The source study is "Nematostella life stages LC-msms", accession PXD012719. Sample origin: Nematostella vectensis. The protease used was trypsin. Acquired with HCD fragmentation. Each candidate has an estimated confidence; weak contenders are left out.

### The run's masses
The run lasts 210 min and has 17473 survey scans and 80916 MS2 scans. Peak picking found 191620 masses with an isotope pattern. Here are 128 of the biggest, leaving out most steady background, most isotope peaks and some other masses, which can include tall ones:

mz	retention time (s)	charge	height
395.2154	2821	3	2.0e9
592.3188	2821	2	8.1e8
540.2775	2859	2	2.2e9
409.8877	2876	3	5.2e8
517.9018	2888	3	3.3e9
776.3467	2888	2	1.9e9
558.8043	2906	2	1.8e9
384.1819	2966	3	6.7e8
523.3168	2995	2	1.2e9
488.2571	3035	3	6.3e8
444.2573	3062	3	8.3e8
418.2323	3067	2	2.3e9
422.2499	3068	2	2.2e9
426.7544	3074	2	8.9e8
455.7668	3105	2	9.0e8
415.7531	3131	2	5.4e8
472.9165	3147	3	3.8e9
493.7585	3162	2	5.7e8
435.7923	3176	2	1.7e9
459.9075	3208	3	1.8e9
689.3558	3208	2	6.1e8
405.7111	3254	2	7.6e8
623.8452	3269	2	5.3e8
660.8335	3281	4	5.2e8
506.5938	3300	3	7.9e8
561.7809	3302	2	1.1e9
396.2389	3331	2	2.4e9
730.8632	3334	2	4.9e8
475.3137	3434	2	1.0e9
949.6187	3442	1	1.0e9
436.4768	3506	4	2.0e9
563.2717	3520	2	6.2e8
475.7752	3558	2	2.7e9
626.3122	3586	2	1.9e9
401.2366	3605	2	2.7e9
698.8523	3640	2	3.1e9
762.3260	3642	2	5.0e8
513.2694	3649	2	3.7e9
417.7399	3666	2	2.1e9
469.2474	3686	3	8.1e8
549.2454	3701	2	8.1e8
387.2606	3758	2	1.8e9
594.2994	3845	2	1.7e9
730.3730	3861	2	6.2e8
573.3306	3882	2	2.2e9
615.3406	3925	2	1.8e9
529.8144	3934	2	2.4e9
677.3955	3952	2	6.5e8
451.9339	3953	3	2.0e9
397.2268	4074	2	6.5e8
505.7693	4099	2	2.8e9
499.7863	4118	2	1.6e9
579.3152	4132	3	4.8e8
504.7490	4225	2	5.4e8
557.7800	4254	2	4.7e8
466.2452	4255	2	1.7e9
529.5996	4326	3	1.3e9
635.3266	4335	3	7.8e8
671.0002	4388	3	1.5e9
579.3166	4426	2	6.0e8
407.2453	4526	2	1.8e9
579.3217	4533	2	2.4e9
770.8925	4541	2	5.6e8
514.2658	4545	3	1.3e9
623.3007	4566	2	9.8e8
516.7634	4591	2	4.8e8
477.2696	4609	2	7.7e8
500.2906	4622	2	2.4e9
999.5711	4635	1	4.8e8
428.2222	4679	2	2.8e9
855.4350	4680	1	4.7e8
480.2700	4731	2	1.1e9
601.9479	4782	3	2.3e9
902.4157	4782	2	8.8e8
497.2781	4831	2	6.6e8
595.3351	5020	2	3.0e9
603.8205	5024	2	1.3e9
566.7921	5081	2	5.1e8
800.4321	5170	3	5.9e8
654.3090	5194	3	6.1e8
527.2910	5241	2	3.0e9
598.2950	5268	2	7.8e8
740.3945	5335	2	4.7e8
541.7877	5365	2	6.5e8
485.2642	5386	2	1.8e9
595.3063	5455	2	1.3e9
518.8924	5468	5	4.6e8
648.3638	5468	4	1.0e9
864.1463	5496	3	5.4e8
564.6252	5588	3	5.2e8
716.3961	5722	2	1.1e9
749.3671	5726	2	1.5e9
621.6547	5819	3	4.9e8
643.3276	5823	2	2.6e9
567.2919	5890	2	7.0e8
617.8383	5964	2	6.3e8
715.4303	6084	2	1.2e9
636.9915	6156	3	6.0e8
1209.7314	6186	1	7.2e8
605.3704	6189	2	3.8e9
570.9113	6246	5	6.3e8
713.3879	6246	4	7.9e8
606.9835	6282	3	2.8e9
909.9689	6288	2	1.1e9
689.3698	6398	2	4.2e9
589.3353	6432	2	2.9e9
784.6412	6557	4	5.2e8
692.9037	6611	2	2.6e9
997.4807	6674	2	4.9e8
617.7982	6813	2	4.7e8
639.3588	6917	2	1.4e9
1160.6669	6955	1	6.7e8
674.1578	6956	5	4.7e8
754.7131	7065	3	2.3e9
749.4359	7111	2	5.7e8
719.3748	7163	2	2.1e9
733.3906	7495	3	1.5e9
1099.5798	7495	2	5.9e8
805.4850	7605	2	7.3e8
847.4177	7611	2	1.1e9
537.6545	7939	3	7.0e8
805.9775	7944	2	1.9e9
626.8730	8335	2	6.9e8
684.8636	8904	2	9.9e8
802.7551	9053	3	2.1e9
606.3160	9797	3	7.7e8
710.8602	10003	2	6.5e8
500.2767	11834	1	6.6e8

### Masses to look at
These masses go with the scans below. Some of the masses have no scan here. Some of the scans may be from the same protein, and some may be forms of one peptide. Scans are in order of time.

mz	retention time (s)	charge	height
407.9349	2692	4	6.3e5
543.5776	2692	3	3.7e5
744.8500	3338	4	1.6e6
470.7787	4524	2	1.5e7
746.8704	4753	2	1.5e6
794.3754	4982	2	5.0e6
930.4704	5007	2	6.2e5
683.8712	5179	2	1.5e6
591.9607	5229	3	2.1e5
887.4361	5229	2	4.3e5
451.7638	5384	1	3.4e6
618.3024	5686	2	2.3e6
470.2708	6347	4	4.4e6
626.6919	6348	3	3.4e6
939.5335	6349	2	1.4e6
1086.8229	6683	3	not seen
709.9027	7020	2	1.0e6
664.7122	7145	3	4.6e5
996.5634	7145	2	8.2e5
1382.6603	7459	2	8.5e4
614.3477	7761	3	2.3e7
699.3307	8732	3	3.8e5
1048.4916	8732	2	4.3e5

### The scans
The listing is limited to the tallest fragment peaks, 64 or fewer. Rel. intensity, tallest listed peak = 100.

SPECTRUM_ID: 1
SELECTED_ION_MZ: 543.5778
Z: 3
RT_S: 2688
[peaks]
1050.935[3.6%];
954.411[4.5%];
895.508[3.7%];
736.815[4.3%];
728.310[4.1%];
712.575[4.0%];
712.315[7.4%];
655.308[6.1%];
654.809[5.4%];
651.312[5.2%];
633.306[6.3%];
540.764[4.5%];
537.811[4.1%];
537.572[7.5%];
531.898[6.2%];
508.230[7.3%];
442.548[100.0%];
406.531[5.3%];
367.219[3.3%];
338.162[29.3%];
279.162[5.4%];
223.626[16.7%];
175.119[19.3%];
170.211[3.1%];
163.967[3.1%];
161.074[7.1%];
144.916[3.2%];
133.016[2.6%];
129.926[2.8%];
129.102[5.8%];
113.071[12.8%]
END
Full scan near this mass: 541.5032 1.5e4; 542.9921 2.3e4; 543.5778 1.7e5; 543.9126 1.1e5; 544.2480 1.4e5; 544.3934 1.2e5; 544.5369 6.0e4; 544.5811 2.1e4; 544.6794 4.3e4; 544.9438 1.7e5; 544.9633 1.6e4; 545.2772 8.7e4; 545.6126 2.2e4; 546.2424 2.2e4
Peak annotations: 161.074 a2 | 175.119 y1 | 223.626 y3^2 | 338.162 y6^2 | 442.548 y13^3 | 508.230 y10^2 | 537.572 precursor-H2O^3 | 654.809 y13-NH3^2 | 655.308 y13-NH3^2 13C | 712.315 y14-NH3^2 | 954.411 b10
Putative peptide: GMDGPRGPGEGGDRDR - 90%

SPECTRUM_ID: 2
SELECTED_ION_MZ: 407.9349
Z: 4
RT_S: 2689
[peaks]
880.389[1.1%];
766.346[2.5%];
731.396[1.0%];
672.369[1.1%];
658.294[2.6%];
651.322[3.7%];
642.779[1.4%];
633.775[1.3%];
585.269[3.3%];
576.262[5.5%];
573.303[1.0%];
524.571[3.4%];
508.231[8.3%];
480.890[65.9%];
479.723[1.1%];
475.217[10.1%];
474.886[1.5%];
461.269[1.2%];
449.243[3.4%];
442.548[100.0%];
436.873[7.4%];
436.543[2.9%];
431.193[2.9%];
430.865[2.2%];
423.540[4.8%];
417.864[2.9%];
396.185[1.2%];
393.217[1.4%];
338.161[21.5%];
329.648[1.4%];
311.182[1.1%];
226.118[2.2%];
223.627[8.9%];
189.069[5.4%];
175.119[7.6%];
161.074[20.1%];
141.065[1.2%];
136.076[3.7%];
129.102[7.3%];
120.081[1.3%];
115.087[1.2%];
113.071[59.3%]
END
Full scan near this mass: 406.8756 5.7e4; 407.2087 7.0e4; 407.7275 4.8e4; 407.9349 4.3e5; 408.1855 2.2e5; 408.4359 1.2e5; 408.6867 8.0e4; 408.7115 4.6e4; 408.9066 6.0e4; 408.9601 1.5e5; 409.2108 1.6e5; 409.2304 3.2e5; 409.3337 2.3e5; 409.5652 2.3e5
The same neutral mass as scan 1, in a different charge state and at about the same time. The peaks in common include that scan's y1, y3^2, y6^2, y10^2 and y13^3.
Peak annotations: 161.074 a2 | 175.119 y1 | 189.069 b2 | 223.627 y3^2 | 311.182 GPR internal | 329.648 y6-NH3^2 | 338.161 y6^2 | 423.540 y12^3 | 431.193 y8^2 | 442.548 y13^3 | 479.723 y9^2 | 480.890 y14^3 | 508.231 y10^2 | 524.571 y15^3 | 658.294 y6-NH3
Putative peptide: GMDGPRGPGEGGDRDR - 99%

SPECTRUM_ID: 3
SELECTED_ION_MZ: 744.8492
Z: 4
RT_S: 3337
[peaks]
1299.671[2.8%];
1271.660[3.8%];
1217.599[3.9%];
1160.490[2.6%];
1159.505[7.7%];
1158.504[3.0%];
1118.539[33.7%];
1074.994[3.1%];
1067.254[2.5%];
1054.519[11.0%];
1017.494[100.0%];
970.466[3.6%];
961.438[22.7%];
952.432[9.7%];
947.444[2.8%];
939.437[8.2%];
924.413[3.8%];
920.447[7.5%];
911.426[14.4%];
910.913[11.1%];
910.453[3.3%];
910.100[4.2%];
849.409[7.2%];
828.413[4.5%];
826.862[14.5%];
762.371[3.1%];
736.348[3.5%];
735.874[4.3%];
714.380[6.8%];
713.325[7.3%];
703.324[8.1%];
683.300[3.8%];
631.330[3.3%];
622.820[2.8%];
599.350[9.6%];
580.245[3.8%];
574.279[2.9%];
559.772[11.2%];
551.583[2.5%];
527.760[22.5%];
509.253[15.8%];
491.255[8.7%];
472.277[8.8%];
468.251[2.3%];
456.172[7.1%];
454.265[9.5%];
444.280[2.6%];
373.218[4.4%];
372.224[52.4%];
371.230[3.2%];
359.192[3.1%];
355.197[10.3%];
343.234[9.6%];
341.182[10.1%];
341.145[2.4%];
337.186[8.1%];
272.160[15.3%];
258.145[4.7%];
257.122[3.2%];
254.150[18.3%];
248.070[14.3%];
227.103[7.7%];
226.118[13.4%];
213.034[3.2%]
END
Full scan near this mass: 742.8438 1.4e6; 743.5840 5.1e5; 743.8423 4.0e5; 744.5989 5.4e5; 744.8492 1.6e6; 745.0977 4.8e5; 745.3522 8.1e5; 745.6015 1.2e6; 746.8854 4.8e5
Peak annotations: 248.070 b2 | 258.145 y2-NH3 | 341.145 PEN internal | 355.197 y3-NH3 | 372.224 y3 | 454.265 y4-NH3 | 456.172 PEND internal | 527.760 y10^2 | 551.583 b14^3 | 599.350 y6 | 714.380 y7 | 826.862 b14^2 | 828.413 y8 | 910.100 y25^3 | 910.913 b16^2 | 952.432 b17-H2O^2 | 961.438 b17^2 | 1054.519 y10
Putative peptide: SC(+57.02)C(+57.02)SKPC(+57.02)TGFTRPIPATPENDGAVPQK as its M+1 isotope - 90%

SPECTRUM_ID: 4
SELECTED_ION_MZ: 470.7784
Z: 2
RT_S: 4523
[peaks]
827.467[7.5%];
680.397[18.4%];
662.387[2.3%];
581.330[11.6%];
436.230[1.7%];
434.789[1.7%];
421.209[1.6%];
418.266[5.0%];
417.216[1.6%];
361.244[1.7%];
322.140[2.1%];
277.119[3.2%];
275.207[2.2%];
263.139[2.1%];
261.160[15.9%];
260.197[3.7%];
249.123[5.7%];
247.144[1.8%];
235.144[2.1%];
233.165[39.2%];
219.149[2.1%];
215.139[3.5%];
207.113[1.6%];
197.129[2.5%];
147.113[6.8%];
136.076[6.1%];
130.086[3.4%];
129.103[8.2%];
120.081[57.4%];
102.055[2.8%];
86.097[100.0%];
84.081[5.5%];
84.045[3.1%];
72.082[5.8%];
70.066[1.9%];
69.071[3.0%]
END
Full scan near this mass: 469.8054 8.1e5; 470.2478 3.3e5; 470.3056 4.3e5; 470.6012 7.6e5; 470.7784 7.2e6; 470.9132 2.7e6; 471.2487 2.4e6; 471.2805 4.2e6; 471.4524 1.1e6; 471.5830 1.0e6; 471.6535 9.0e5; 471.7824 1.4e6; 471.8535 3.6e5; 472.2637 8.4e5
Peak annotations: 72.082 immonium V | 84.081 immonium K-NH3 | 86.097 immonium L/I | 120.081 immonium F | 129.103 y1-H2O | 130.086 y1-NH3 | 136.076 immonium Y | 147.113 y1 | 197.129 TL-H2O internal | 215.139 TL internal | 219.149 FV-CO internal | 233.165 a2 | 235.144 VY-CO internal | 247.144 FV internal | 260.197 y2 | 261.160 b2 | 263.139 VY internal | 322.140 YGT internal | 361.244 y3 | 418.266 y4 | 421.209 VYGT internal | 581.330 y5 | 662.387 y6-H2O | 680.397 y6 | 827.467 y7
Putative peptide: IFVYGTLK - 99%

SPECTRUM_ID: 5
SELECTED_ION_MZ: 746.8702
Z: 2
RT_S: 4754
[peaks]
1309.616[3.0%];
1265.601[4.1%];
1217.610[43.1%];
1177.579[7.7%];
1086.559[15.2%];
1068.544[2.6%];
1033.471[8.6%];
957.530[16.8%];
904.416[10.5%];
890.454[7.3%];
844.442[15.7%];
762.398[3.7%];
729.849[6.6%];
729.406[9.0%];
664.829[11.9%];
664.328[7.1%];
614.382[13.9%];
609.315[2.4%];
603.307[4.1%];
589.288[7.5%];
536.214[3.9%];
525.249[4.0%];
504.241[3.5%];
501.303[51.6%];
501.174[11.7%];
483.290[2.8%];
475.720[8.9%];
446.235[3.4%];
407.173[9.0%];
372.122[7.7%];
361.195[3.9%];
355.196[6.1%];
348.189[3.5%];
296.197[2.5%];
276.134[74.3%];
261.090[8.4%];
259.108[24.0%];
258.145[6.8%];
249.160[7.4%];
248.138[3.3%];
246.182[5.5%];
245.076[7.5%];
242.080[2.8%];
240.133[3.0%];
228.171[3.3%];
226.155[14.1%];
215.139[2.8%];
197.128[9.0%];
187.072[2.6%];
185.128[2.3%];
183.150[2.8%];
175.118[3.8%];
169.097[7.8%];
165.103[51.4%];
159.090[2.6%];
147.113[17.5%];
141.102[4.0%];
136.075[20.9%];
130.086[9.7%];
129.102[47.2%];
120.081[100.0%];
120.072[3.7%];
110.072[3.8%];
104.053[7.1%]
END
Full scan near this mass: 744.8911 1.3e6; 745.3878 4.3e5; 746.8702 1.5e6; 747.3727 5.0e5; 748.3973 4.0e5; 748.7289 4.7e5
Peak annotations: 104.053 immonium M | 120.081 immonium F | 129.102 y1-H2O | 130.086 y1-NH3 | 147.113 y1 | 226.155 PK internal | 248.138 a2 | 258.145 y2-H2O | 259.108 b2-NH3 | 261.090 ME internal | 276.134 b2 | 355.196 PKE internal | 407.173 b3 | 483.290 y4-H2O | 501.303 y4 | 536.214 b4 | 609.315 y10^2 | 614.382 y5 | 664.328 y11-H2O^2 | 664.829 y11-NH3^2 | 729.406 y6 | 844.442 y7 | 957.530 y8 | 1068.544 y9-H2O | 1086.559 y9 | 1217.610 b10
Putative peptide: FQMELDDLPKEK - 99%

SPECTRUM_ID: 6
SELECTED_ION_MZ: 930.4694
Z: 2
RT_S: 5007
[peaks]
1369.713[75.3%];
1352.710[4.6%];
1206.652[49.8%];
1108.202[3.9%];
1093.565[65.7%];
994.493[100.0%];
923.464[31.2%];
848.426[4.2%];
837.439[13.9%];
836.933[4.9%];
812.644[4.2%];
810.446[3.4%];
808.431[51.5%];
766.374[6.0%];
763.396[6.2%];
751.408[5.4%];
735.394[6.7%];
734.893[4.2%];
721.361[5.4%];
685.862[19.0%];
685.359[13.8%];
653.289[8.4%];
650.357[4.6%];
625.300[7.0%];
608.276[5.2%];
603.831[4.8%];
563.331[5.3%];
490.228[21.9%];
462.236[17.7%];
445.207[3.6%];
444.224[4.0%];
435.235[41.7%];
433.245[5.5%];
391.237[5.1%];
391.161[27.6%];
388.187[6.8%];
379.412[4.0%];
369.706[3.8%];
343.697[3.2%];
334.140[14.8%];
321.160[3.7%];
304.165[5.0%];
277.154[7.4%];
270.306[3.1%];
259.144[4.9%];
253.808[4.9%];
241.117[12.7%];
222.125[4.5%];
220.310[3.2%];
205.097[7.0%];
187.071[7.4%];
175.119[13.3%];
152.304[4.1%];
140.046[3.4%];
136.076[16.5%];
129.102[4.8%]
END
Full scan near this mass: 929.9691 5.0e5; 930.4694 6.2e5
Peak annotations: 136.076 immonium Y | 175.119 y1 | 187.071 b2 | 205.097 FG internal | 277.154 YL internal | 304.165 FGV internal | 321.160 y2-NH3 | 334.140 b3 | 391.161 b4 | 433.245 GVYL internal | 435.235 y3 | 462.236 y8^2 | 490.228 b5 | 563.331 y4 | 603.831 y11^2 | 625.300 a6 | 650.357 y5 | 653.289 b6 | 685.359 y12^2 | 685.862 y12^2 13C | 734.893 y13^2 | 735.394 y13^2 13C | 751.408 y6 | 763.396 y14^2 | 766.374 b7 | 808.431 y7 | 836.933 y15^2 | 837.439 y15^2 13C | 923.464 y8 | 994.493 y9 | 1093.565 y10 | 1206.652 y11 | 1369.713 y12
Putative peptide: GEFGVYLVADGTSKPYR as its M+1 isotope - 99%

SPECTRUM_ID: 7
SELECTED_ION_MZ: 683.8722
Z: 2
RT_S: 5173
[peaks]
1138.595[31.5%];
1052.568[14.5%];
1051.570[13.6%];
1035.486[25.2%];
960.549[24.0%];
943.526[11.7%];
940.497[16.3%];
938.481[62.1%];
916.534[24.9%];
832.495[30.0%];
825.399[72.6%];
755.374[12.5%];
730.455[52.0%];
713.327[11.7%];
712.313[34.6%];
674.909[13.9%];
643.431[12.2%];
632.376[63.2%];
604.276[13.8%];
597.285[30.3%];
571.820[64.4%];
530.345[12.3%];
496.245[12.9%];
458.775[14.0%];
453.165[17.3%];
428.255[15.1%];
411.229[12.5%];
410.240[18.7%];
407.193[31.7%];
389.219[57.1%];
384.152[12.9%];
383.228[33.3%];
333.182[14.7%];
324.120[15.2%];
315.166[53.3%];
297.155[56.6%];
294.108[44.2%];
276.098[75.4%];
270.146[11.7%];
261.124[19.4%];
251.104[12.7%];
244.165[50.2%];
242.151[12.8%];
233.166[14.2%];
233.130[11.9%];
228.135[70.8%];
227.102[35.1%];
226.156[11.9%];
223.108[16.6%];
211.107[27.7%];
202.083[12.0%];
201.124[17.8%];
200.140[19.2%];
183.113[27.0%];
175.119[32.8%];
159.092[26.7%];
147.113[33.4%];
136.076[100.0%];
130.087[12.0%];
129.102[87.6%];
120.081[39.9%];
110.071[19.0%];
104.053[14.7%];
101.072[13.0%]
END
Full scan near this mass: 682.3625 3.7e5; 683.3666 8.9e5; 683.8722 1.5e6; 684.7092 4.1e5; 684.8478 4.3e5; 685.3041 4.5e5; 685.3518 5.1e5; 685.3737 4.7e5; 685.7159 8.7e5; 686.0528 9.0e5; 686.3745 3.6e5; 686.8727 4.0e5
Peak annotations: 101.072 immonium Q | 129.102 y1-H2O | 130.087 y1-NH3 | 136.076 immonium Y | 147.113 y1 | 226.156 y2-H2O | 244.165 y2 | 276.098 b2-H2O | 294.108 b2 | 389.219 PYK internal | 407.193 b3 | 604.276 b5-H2O | 632.376 y5 | 832.495 y7 | 943.526 y8-NH3 | 960.549 y8
Putative peptide: (+43.01)-SYLQSLPYKPK - 85%
Likely interfering peptide: LNSLILDTYGEK, 2+, precursor 683.37. Ions: 228.135 b2 | 315.166 b3 | 597.285 y5 | 712.313 y6 | 825.399 y7 | 938.481 y8 | 1051.570 y9 | 1138.595 y10

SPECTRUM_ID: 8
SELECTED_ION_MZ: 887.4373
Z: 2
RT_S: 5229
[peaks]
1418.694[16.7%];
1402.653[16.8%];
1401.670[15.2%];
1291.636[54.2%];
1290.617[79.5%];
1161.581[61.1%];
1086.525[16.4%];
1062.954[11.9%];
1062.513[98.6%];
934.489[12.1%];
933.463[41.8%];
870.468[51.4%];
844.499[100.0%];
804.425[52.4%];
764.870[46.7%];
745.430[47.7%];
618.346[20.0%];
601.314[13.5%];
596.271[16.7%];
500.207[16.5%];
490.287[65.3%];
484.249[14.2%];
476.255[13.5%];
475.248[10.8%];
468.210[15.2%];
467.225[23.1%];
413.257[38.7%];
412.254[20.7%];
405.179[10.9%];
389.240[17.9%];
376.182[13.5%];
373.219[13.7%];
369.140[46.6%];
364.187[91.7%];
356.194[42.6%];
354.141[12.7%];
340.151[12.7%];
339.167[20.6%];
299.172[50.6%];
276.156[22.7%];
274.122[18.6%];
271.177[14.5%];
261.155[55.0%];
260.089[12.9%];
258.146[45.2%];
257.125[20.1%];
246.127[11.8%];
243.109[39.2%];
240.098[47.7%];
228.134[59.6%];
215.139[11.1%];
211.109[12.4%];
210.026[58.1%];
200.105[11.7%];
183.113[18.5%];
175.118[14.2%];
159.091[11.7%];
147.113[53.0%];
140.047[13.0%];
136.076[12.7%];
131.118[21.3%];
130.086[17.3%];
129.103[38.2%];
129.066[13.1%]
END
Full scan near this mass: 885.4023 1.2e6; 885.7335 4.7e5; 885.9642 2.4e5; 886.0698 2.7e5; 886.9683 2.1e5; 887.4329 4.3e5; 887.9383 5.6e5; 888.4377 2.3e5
Peak annotations: 129.103 y1-H2O | 130.086 y1-NH3 | 147.113 y1 | 159.091 immonium W | 211.109 b2-NH3 | 215.139 TL internal | 228.134 b2 | 243.109 NQ internal | 257.125 QQ internal | 258.146 y2-H2O | 276.156 y2 | 339.167 b3-NH3 | 356.194 b3 | 389.240 y3 | 467.225 b4-NH3 | 484.249 b4 | 490.287 y4 | 500.207 NQQE internal | 596.271 b5-NH3 | 601.314 y5-NH3 | 618.346 y5 | 764.870 y12-H2O^2 | 804.425 y6 | 933.463 y7 | 1062.513 y8 | 1161.581 y9 | 1290.617 y10 | 1418.694 y11
Putative peptide: LNQQEVEEWQTLEK - 99%

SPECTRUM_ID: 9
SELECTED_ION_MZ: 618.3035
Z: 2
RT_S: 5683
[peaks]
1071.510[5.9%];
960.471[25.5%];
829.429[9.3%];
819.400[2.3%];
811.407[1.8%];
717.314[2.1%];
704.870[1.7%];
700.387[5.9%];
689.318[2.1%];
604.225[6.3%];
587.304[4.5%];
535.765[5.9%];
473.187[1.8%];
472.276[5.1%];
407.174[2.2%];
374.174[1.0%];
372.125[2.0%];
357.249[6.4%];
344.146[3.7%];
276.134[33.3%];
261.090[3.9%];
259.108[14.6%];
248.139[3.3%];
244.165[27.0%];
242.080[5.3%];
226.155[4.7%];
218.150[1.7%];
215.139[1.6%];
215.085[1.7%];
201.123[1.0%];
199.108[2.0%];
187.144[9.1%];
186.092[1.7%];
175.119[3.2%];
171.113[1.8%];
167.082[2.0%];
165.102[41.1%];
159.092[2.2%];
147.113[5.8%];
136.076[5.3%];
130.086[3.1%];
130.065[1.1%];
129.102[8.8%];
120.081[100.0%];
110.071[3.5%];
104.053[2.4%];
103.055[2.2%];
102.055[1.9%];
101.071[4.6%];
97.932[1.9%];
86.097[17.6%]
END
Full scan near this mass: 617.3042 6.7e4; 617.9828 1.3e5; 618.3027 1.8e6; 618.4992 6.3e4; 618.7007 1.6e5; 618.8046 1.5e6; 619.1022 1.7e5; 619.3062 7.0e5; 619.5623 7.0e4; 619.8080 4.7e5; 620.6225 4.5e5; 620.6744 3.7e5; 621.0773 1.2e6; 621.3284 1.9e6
Against scan 5, this peptide measures about 257.13 Da lighter. The peaks in common include that scan's b2, b3 and y1. Moved by the same mass: scan 5's y4 to 244.165 (y2 here), y5 to 357.249 (y3 here), y6 to 472.276 (y4 here), y7 to 587.304 (y5 here), y8 to 700.387 (y6 here).
Peak annotations: 86.097 immonium L/I | 101.071 immonium Q | 102.055 immonium E | 104.053 immonium M | 120.081 immonium F | 129.102 y1-H2O | 130.086 y1-NH3 | 147.113 y1 | 226.155 y2-H2O | 244.165 y2 | 248.139 a2 | 259.108 b2-NH3 | 261.090 ME internal | 276.134 b2 | 344.146 LDD internal | 357.249 y3 | 374.174 MEL internal | 407.174 b3 | 472.276 y4 | 473.187 ELDD internal | 535.765 y9-H2O^2 | 587.304 y5 | 700.387 y6 | 829.429 y7 | 960.471 y8 | 1071.510 y9-NH3
Putative peptide: FQMELDDLPK - 99%

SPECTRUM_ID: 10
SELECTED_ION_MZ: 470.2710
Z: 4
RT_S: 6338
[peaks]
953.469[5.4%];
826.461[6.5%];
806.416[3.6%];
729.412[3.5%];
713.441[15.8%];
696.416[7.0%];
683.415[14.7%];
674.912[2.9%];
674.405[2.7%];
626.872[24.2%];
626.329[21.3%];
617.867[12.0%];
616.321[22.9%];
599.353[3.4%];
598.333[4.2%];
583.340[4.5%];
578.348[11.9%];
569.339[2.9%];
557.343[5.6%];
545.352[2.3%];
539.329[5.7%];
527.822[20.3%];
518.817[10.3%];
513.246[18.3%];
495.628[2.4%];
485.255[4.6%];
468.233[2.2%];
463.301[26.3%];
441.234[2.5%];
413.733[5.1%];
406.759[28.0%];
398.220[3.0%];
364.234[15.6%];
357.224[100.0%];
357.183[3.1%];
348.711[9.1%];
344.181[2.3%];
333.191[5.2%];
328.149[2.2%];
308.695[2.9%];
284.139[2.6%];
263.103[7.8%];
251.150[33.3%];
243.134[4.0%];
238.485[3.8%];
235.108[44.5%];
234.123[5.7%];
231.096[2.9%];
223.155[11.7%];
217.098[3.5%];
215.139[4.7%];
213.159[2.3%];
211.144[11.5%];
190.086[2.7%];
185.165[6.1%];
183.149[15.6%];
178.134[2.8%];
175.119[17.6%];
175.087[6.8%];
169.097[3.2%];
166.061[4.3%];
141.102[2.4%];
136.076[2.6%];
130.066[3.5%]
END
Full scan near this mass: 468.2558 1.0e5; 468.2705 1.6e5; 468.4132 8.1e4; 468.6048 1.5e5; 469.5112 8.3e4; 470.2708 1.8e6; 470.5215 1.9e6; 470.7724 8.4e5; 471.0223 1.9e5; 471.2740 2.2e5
Peak annotations: 141.102 PA-CO internal | 169.097 PA internal | 175.119 y1 | 183.149 LP-CO internal | 185.165 IV-CO internal | 211.144 LP internal | 213.159 IV internal | 215.139 TL internal | 223.155 LH-CO internal | 231.096 TE internal | 235.108 a2 | 238.485 y6^3 | 243.134 EI internal | 251.150 LH internal | 263.103 b2 | 308.695 y5^2 | 328.149 PTE internal | 344.181 TEI internal | 348.711 y6-NH3^2 | 357.224 y6^2 | 364.234 LHL internal | 398.220 FLH internal | 406.759 y7^2 | 441.234 LPTE internal | 463.301 y8^2 | 468.233 b8-H2O^2 | 513.246 b4 | 518.817 y9-H2O^2 | 527.822 y9^2 | 539.329 y14^3 | 545.352 y4 | 569.339 y10-H2O^2 | 578.348 y10^2 | 598.333 a5 | 617.867 y11-H2O^2 | 626.329 b5 | 626.872 y11^2 | 674.405 y12-H2O^2 | 674.912 y12-H2O^2 13C | 683.415 y12^2 | 696.416 y6-NH3 | 713.441 y6 | 806.416 b7-H2O | 953.469 b8
Putative peptide: DFLHLPTEIVPATLRR - 99%

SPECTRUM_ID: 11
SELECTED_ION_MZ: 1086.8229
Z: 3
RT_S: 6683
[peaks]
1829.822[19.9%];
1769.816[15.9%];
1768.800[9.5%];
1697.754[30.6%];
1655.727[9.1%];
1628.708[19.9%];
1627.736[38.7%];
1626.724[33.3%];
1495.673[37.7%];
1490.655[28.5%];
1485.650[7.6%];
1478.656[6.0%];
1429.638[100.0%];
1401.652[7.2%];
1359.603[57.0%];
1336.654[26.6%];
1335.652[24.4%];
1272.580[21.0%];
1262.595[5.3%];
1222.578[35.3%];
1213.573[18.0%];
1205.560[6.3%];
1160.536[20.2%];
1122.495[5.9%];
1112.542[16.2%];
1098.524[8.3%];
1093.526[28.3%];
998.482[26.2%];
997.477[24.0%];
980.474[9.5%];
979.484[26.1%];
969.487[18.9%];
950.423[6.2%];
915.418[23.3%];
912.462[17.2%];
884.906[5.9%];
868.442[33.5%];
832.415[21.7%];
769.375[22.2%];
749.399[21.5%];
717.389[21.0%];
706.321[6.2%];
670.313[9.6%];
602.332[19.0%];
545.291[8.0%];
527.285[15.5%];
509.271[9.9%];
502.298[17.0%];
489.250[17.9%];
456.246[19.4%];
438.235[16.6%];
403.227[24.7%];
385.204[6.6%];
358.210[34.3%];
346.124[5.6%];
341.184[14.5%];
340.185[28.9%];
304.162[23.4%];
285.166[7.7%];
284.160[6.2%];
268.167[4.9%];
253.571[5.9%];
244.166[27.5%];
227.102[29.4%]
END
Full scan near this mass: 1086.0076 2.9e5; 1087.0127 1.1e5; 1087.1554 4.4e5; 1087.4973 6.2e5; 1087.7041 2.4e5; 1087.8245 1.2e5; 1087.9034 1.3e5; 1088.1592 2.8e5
Peak annotations: 227.102 EP internal | 244.166 y2 | 285.166 b2 | 340.185 PEL internal | 341.184 y3-NH3 | 346.124 TED internal | 358.210 y3 | 489.250 y4 | 602.332 y5 | 670.313 b5 | 706.321 b12-H2O^2 | 749.399 y6 | 769.375 b6 | 868.442 b7 | 884.906 b15^2 | 912.462 y7 | 915.418 y15^2 | 950.423 b16^2 | 969.487 b8 | 1098.524 b9 | 1112.542 y9 | 1213.573 b10 | 1272.580 y10 | 1359.603 y11 | 1429.638 b12 | 1478.656 y25-H2O^2 | 1490.655 y12 | 1627.736 a14 | 1655.727 b14 | 1768.800 b15 | 1769.816 b15 13C | 1829.822 y15
Putative peptide: RQPC(+57.02)QVVTEDSEPELMSC(+57.02)EAYFLMNPK - 99%

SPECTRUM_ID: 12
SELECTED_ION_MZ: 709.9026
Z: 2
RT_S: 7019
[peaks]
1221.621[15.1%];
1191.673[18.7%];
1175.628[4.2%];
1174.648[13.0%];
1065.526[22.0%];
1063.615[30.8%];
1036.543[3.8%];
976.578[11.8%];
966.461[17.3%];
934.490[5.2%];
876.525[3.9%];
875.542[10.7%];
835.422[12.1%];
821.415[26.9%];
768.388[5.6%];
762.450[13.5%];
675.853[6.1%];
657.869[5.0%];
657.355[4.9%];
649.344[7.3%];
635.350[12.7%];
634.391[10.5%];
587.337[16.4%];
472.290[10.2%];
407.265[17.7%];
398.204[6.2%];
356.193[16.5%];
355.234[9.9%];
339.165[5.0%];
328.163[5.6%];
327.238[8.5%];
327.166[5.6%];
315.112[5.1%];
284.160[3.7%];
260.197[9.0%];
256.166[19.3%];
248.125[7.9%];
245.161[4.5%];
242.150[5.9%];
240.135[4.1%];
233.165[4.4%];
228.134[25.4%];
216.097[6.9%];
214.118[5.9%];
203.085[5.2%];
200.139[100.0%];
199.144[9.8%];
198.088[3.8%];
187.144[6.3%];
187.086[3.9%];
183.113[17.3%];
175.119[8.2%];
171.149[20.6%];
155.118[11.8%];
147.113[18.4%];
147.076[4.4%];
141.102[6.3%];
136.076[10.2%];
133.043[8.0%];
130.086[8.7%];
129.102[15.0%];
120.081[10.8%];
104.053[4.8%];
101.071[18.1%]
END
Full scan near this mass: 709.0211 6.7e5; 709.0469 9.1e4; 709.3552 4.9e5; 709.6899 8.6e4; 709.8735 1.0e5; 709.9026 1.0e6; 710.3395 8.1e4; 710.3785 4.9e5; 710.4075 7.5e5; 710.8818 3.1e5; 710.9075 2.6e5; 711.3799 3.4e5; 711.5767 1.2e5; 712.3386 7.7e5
Peak annotations: 101.071 immonium Q | 120.081 immonium F | 129.102 y1-H2O | 130.086 y1-NH3 | 147.113 y1 | 198.088 QS-H2O internal | 200.139 a2 | 216.097 QS internal | 228.134 b2 | 242.150 IQ internal | 260.197 y2 | 339.165 b3-NH3 | 356.193 b3 | 407.265 y3 | 587.337 y10-H2O^2 | 634.391 y5 | 657.355 b6 | 762.450 y6 | 768.388 b7-NH3 | 875.542 y7 | 976.578 y8 | 1063.615 y9 | 1174.648 y10-NH3 | 1191.673 y10
Putative peptide: NIQSTLQNIFLK - 99%

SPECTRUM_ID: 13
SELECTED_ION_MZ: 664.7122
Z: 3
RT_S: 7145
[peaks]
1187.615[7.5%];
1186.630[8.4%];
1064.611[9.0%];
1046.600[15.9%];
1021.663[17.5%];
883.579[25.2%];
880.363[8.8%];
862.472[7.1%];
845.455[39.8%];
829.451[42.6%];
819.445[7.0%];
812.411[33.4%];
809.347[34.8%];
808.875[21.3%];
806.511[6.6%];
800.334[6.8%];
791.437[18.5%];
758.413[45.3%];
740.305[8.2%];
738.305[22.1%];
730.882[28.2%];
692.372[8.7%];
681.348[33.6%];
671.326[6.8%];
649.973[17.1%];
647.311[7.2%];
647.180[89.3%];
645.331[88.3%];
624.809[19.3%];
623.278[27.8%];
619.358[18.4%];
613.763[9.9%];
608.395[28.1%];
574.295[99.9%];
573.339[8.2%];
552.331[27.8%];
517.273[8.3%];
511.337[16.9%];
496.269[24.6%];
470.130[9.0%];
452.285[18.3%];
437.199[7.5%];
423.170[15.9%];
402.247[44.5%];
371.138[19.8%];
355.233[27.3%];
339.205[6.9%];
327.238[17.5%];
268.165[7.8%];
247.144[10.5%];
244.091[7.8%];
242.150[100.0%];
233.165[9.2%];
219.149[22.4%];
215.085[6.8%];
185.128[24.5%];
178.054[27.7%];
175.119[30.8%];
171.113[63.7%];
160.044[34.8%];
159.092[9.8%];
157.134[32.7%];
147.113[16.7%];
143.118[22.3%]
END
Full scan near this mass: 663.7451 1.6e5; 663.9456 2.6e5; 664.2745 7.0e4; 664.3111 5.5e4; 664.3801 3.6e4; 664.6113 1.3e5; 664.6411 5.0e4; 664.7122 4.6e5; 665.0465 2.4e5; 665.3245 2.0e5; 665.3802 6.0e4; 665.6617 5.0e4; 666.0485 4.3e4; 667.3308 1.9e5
Peak annotations: 143.118 a2 | 157.134 AL-CO internal | 171.113 b2 | 175.119 y1 | 185.128 AL internal | 242.150 b3 | 244.091 AGD internal | 268.165 PLG internal | 327.238 a4 | 339.205 PLGA internal | 355.233 b4 | 402.247 y4 | 452.285 b5 | 517.273 y5 | 574.295 y6 | 645.331 y7 | 758.413 y8 | 806.511 b9 | 819.445 y19^2 | 829.451 y9 | 1046.600 b13-H2O | 1064.611 b13 | 1186.630 y14
Putative peptide: AVALPLGALGGGSVALAGDGGLR - 99%

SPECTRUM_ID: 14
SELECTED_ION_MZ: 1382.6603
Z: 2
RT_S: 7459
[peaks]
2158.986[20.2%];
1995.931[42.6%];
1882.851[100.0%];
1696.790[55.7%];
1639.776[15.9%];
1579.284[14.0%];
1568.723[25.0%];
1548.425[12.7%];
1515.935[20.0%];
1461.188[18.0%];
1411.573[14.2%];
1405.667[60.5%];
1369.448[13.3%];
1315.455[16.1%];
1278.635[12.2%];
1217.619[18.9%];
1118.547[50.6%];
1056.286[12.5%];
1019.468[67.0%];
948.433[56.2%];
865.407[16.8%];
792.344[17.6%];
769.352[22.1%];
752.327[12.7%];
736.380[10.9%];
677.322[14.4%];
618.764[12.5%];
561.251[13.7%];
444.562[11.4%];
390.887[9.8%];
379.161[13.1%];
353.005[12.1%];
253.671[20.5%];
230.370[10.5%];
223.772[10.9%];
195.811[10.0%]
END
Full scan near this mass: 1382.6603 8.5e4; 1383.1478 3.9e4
Peak annotations: 379.161 b3 | 677.322 y6 | 752.327 b6-NH3 | 769.352 b6 | 792.344 y7 | 865.407 b7-NH3 | 948.433 y9 | 1019.468 y10 | 1118.547 y11 | 1217.619 y12 | 1405.667 y14 | 1568.723 y15 | 1639.776 y16 | 1696.790 y17 | 1882.851 y19 | 1995.931 y20 | 2158.986 y21
Putative peptide: YTNLNYIGEGAYGMVVAGVDNTTGER - 90%

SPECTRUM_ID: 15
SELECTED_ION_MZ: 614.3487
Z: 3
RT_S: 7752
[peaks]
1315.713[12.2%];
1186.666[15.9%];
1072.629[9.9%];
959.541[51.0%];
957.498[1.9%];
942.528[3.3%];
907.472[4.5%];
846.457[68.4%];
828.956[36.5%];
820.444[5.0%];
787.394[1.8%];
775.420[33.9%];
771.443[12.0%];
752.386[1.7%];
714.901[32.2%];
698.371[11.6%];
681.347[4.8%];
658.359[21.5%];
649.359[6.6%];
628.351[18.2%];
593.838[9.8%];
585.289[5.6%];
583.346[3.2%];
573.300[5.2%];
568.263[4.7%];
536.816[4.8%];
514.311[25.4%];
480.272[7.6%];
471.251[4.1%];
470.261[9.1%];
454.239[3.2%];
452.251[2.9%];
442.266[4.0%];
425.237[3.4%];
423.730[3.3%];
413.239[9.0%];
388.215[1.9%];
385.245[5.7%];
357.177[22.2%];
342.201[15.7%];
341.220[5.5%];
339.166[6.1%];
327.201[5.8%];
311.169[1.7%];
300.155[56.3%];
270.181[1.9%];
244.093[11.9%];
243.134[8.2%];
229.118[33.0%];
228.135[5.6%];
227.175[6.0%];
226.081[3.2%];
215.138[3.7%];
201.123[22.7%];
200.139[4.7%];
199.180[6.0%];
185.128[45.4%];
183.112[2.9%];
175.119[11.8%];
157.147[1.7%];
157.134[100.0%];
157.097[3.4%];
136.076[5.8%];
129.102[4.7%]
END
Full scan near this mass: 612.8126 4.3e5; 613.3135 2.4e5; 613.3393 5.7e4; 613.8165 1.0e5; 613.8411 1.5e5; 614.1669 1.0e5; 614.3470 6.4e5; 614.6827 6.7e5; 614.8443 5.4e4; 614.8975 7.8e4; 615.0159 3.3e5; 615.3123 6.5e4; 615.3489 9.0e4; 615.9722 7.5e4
Peak annotations: 157.134 a2 | 175.119 y1 | 185.128 b2 | 199.180 LI-CO internal | 200.139 NL-CO internal | 201.123 LD-CO internal | 215.138 IE-CO internal | 226.081 EN-H2O internal | 227.175 LI internal | 228.135 NL internal | 229.118 LD internal | 243.134 IE internal | 244.093 EN internal | 300.155 b3 | 339.166 IEN-H2O internal | 341.220 NLL internal | 342.201 LDL internal | 357.177 IEN internal | 385.245 a4 | 388.215 y6^2 | 413.239 b4 | 423.730 y7^2 | 454.239 NPNK internal | 470.261 LIEN internal | 480.272 y8^2 | 514.311 y4 | 536.816 y9^2 | 593.838 y10^2 | 628.351 y5 | 649.359 y11-H2O^2 | 658.359 y11^2 | 714.901 y12^2 | 752.386 b7-NH3 | 771.443 y13^2 | 775.420 y6 | 820.444 y14-NH3^2 | 828.956 y14^2 | 846.457 y7 | 959.541 y8 | 1072.629 y9 | 1186.666 y10 | 1315.713 y11
Putative peptide: ALDLIENLLAFNPNKR - 99%

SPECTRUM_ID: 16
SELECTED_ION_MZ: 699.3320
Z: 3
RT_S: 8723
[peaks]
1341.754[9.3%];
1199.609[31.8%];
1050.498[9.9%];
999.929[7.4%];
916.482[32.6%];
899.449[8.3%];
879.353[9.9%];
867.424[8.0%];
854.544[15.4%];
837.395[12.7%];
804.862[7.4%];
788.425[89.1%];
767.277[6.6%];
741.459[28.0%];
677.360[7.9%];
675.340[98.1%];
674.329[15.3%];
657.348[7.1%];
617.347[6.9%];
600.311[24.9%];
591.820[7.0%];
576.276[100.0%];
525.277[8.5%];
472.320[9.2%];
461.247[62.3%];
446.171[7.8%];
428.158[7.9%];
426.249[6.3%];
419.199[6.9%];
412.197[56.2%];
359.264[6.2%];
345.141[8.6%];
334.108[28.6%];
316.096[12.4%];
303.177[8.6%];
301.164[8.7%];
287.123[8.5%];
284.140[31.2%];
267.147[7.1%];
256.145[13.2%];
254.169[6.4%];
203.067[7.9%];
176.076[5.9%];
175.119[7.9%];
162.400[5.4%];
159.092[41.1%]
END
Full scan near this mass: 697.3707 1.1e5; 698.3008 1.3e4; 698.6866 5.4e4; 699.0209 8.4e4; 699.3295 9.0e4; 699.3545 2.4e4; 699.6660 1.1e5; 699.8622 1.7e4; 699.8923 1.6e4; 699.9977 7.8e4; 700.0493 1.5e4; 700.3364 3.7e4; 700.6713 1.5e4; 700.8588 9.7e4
Peak annotations: 159.092 immonium W | 175.119 y1 | 203.067 b2 | 256.145 PW-CO internal | 284.140 PW internal | 303.177 y3 | 316.096 b3-H2O | 334.108 b3 | 345.141 DSAA internal | 412.197 PWQ internal | 461.247 y5 | 576.276 y6 | 600.311 y11^2 | 675.340 y7 | 788.425 y8 | 879.353 b8-H2O | 899.449 y9-NH3 | 916.482 y9 | 1199.609 y11
Putative peptide: DSMFDTSLPWQLVDSAAGR - 99%

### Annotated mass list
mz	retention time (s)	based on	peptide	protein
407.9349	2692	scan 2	GMDGPRGPGEGGDRDR	Plectin/eS10 N-terminal domain-containing protein (A7RLM9)
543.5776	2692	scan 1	GMDGPRGPGEGGDRDR	Plectin/eS10 N-terminal domain-containing protein (A7RLM9)
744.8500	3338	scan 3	SC(+57.02)C(+57.02)SKPC(+57.02)TGFTRPIPATPENDGAVPQK as its M+1 isotope	PB1 domain-containing protein (A7S631)
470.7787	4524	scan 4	IFVYGTLK	Gamma-glutamylcyclotransferase family protein (A7STA6)
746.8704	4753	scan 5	FQMELDDLPKEK	Mitogen-activated protein kinase (A7SFQ0)
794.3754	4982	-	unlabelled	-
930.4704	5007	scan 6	GEFGVYLVADGTSKPYR as its M+1 isotope	Complex I-49kD (A7SAD2)
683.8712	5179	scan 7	(+43.01)-SYLQSLPYKPK	Mitogen-activated protein kinase (A7SFQ0)
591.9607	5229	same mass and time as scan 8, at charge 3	LNQQEVEEWQTLEK	Nicalin (A7SNU3)
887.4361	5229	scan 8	LNQQEVEEWQTLEK	Nicalin (A7SNU3)
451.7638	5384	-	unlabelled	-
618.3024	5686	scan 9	FQMELDDLPK	Mitogen-activated protein kinase (A7SFQ0)
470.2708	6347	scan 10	DFLHLPTEIVPATLRR	Plectin/eS10 N-terminal domain-containing protein (A7RLM9)
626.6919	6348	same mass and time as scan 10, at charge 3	DFLHLPTEIVPATLRR	Plectin/eS10 N-terminal domain-containing protein (A7RLM9)
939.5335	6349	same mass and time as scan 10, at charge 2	DFLHLPTEIVPATLRR	Plectin/eS10 N-terminal domain-containing protein (A7RLM9)
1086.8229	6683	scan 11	RQPC(+57.02)QVVTEDSEPELMSC(+57.02)EAYFLMNPK	Gamma-glutamylcyclotransferase family protein (A7STA6)
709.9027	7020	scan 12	NIQSTLQNIFLK	PB1 domain-containing protein (A7S631)
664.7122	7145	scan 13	AVALPLGALGGGSVALAGDGGLR	PB1 domain-containing protein (A7S631)
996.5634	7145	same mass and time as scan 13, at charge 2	AVALPLGALGGGSVALAGDGGLR	PB1 domain-containing protein (A7S631)
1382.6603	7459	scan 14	YTNLNYIGEGAYGMVVAGVDNTTGER	Mitogen-activated protein kinase (A7SFQ0)
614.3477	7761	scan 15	ALDLIENLLAFNPNKR	Mitogen-activated protein kinase (A7SFQ0)
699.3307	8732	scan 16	DSMFDTSLPWQLVDSAAGR	PB1 domain-containing protein (A7S631)
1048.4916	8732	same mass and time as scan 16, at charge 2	DSMFDTSLPWQLVDSAAGR	PB1 domain-containing protein (A7S631)

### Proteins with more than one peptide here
- Scans 1, 2 and 10: 2 peptides of Plectin/eS10 N-terminal domain-containing protein (NEMVEDRAFT_v1g239161, A7RLM9). These scans cover residues 79-94 and 108-123 of its 166 residues.
- Scans 3, 12, 13 and 16: 4 peptides of PB1 domain-containing protein (NEMVEDRAFT_v1g243127, A7S631). These scans cover residues 116-142, 160-182, 514-532 and 789-800 of its 1090 residues.
- Scans 4 and 11: 2 peptides of Gamma-glutamylcyclotransferase family protein (NEMVEDRAFT_v1g247277, A7STA6). These scans cover residues 7-14 and 93-119 of its 159 residues.
- Scans 5, 7, 9, 14 and 15: 5 peptides of Mitogen-activated protein kinase (NEMVEDRAFT_v1g116697, A7SFQ0). These scans cover residues 21-46, 258-268, 282-297 and 327-338 of its 347 residues.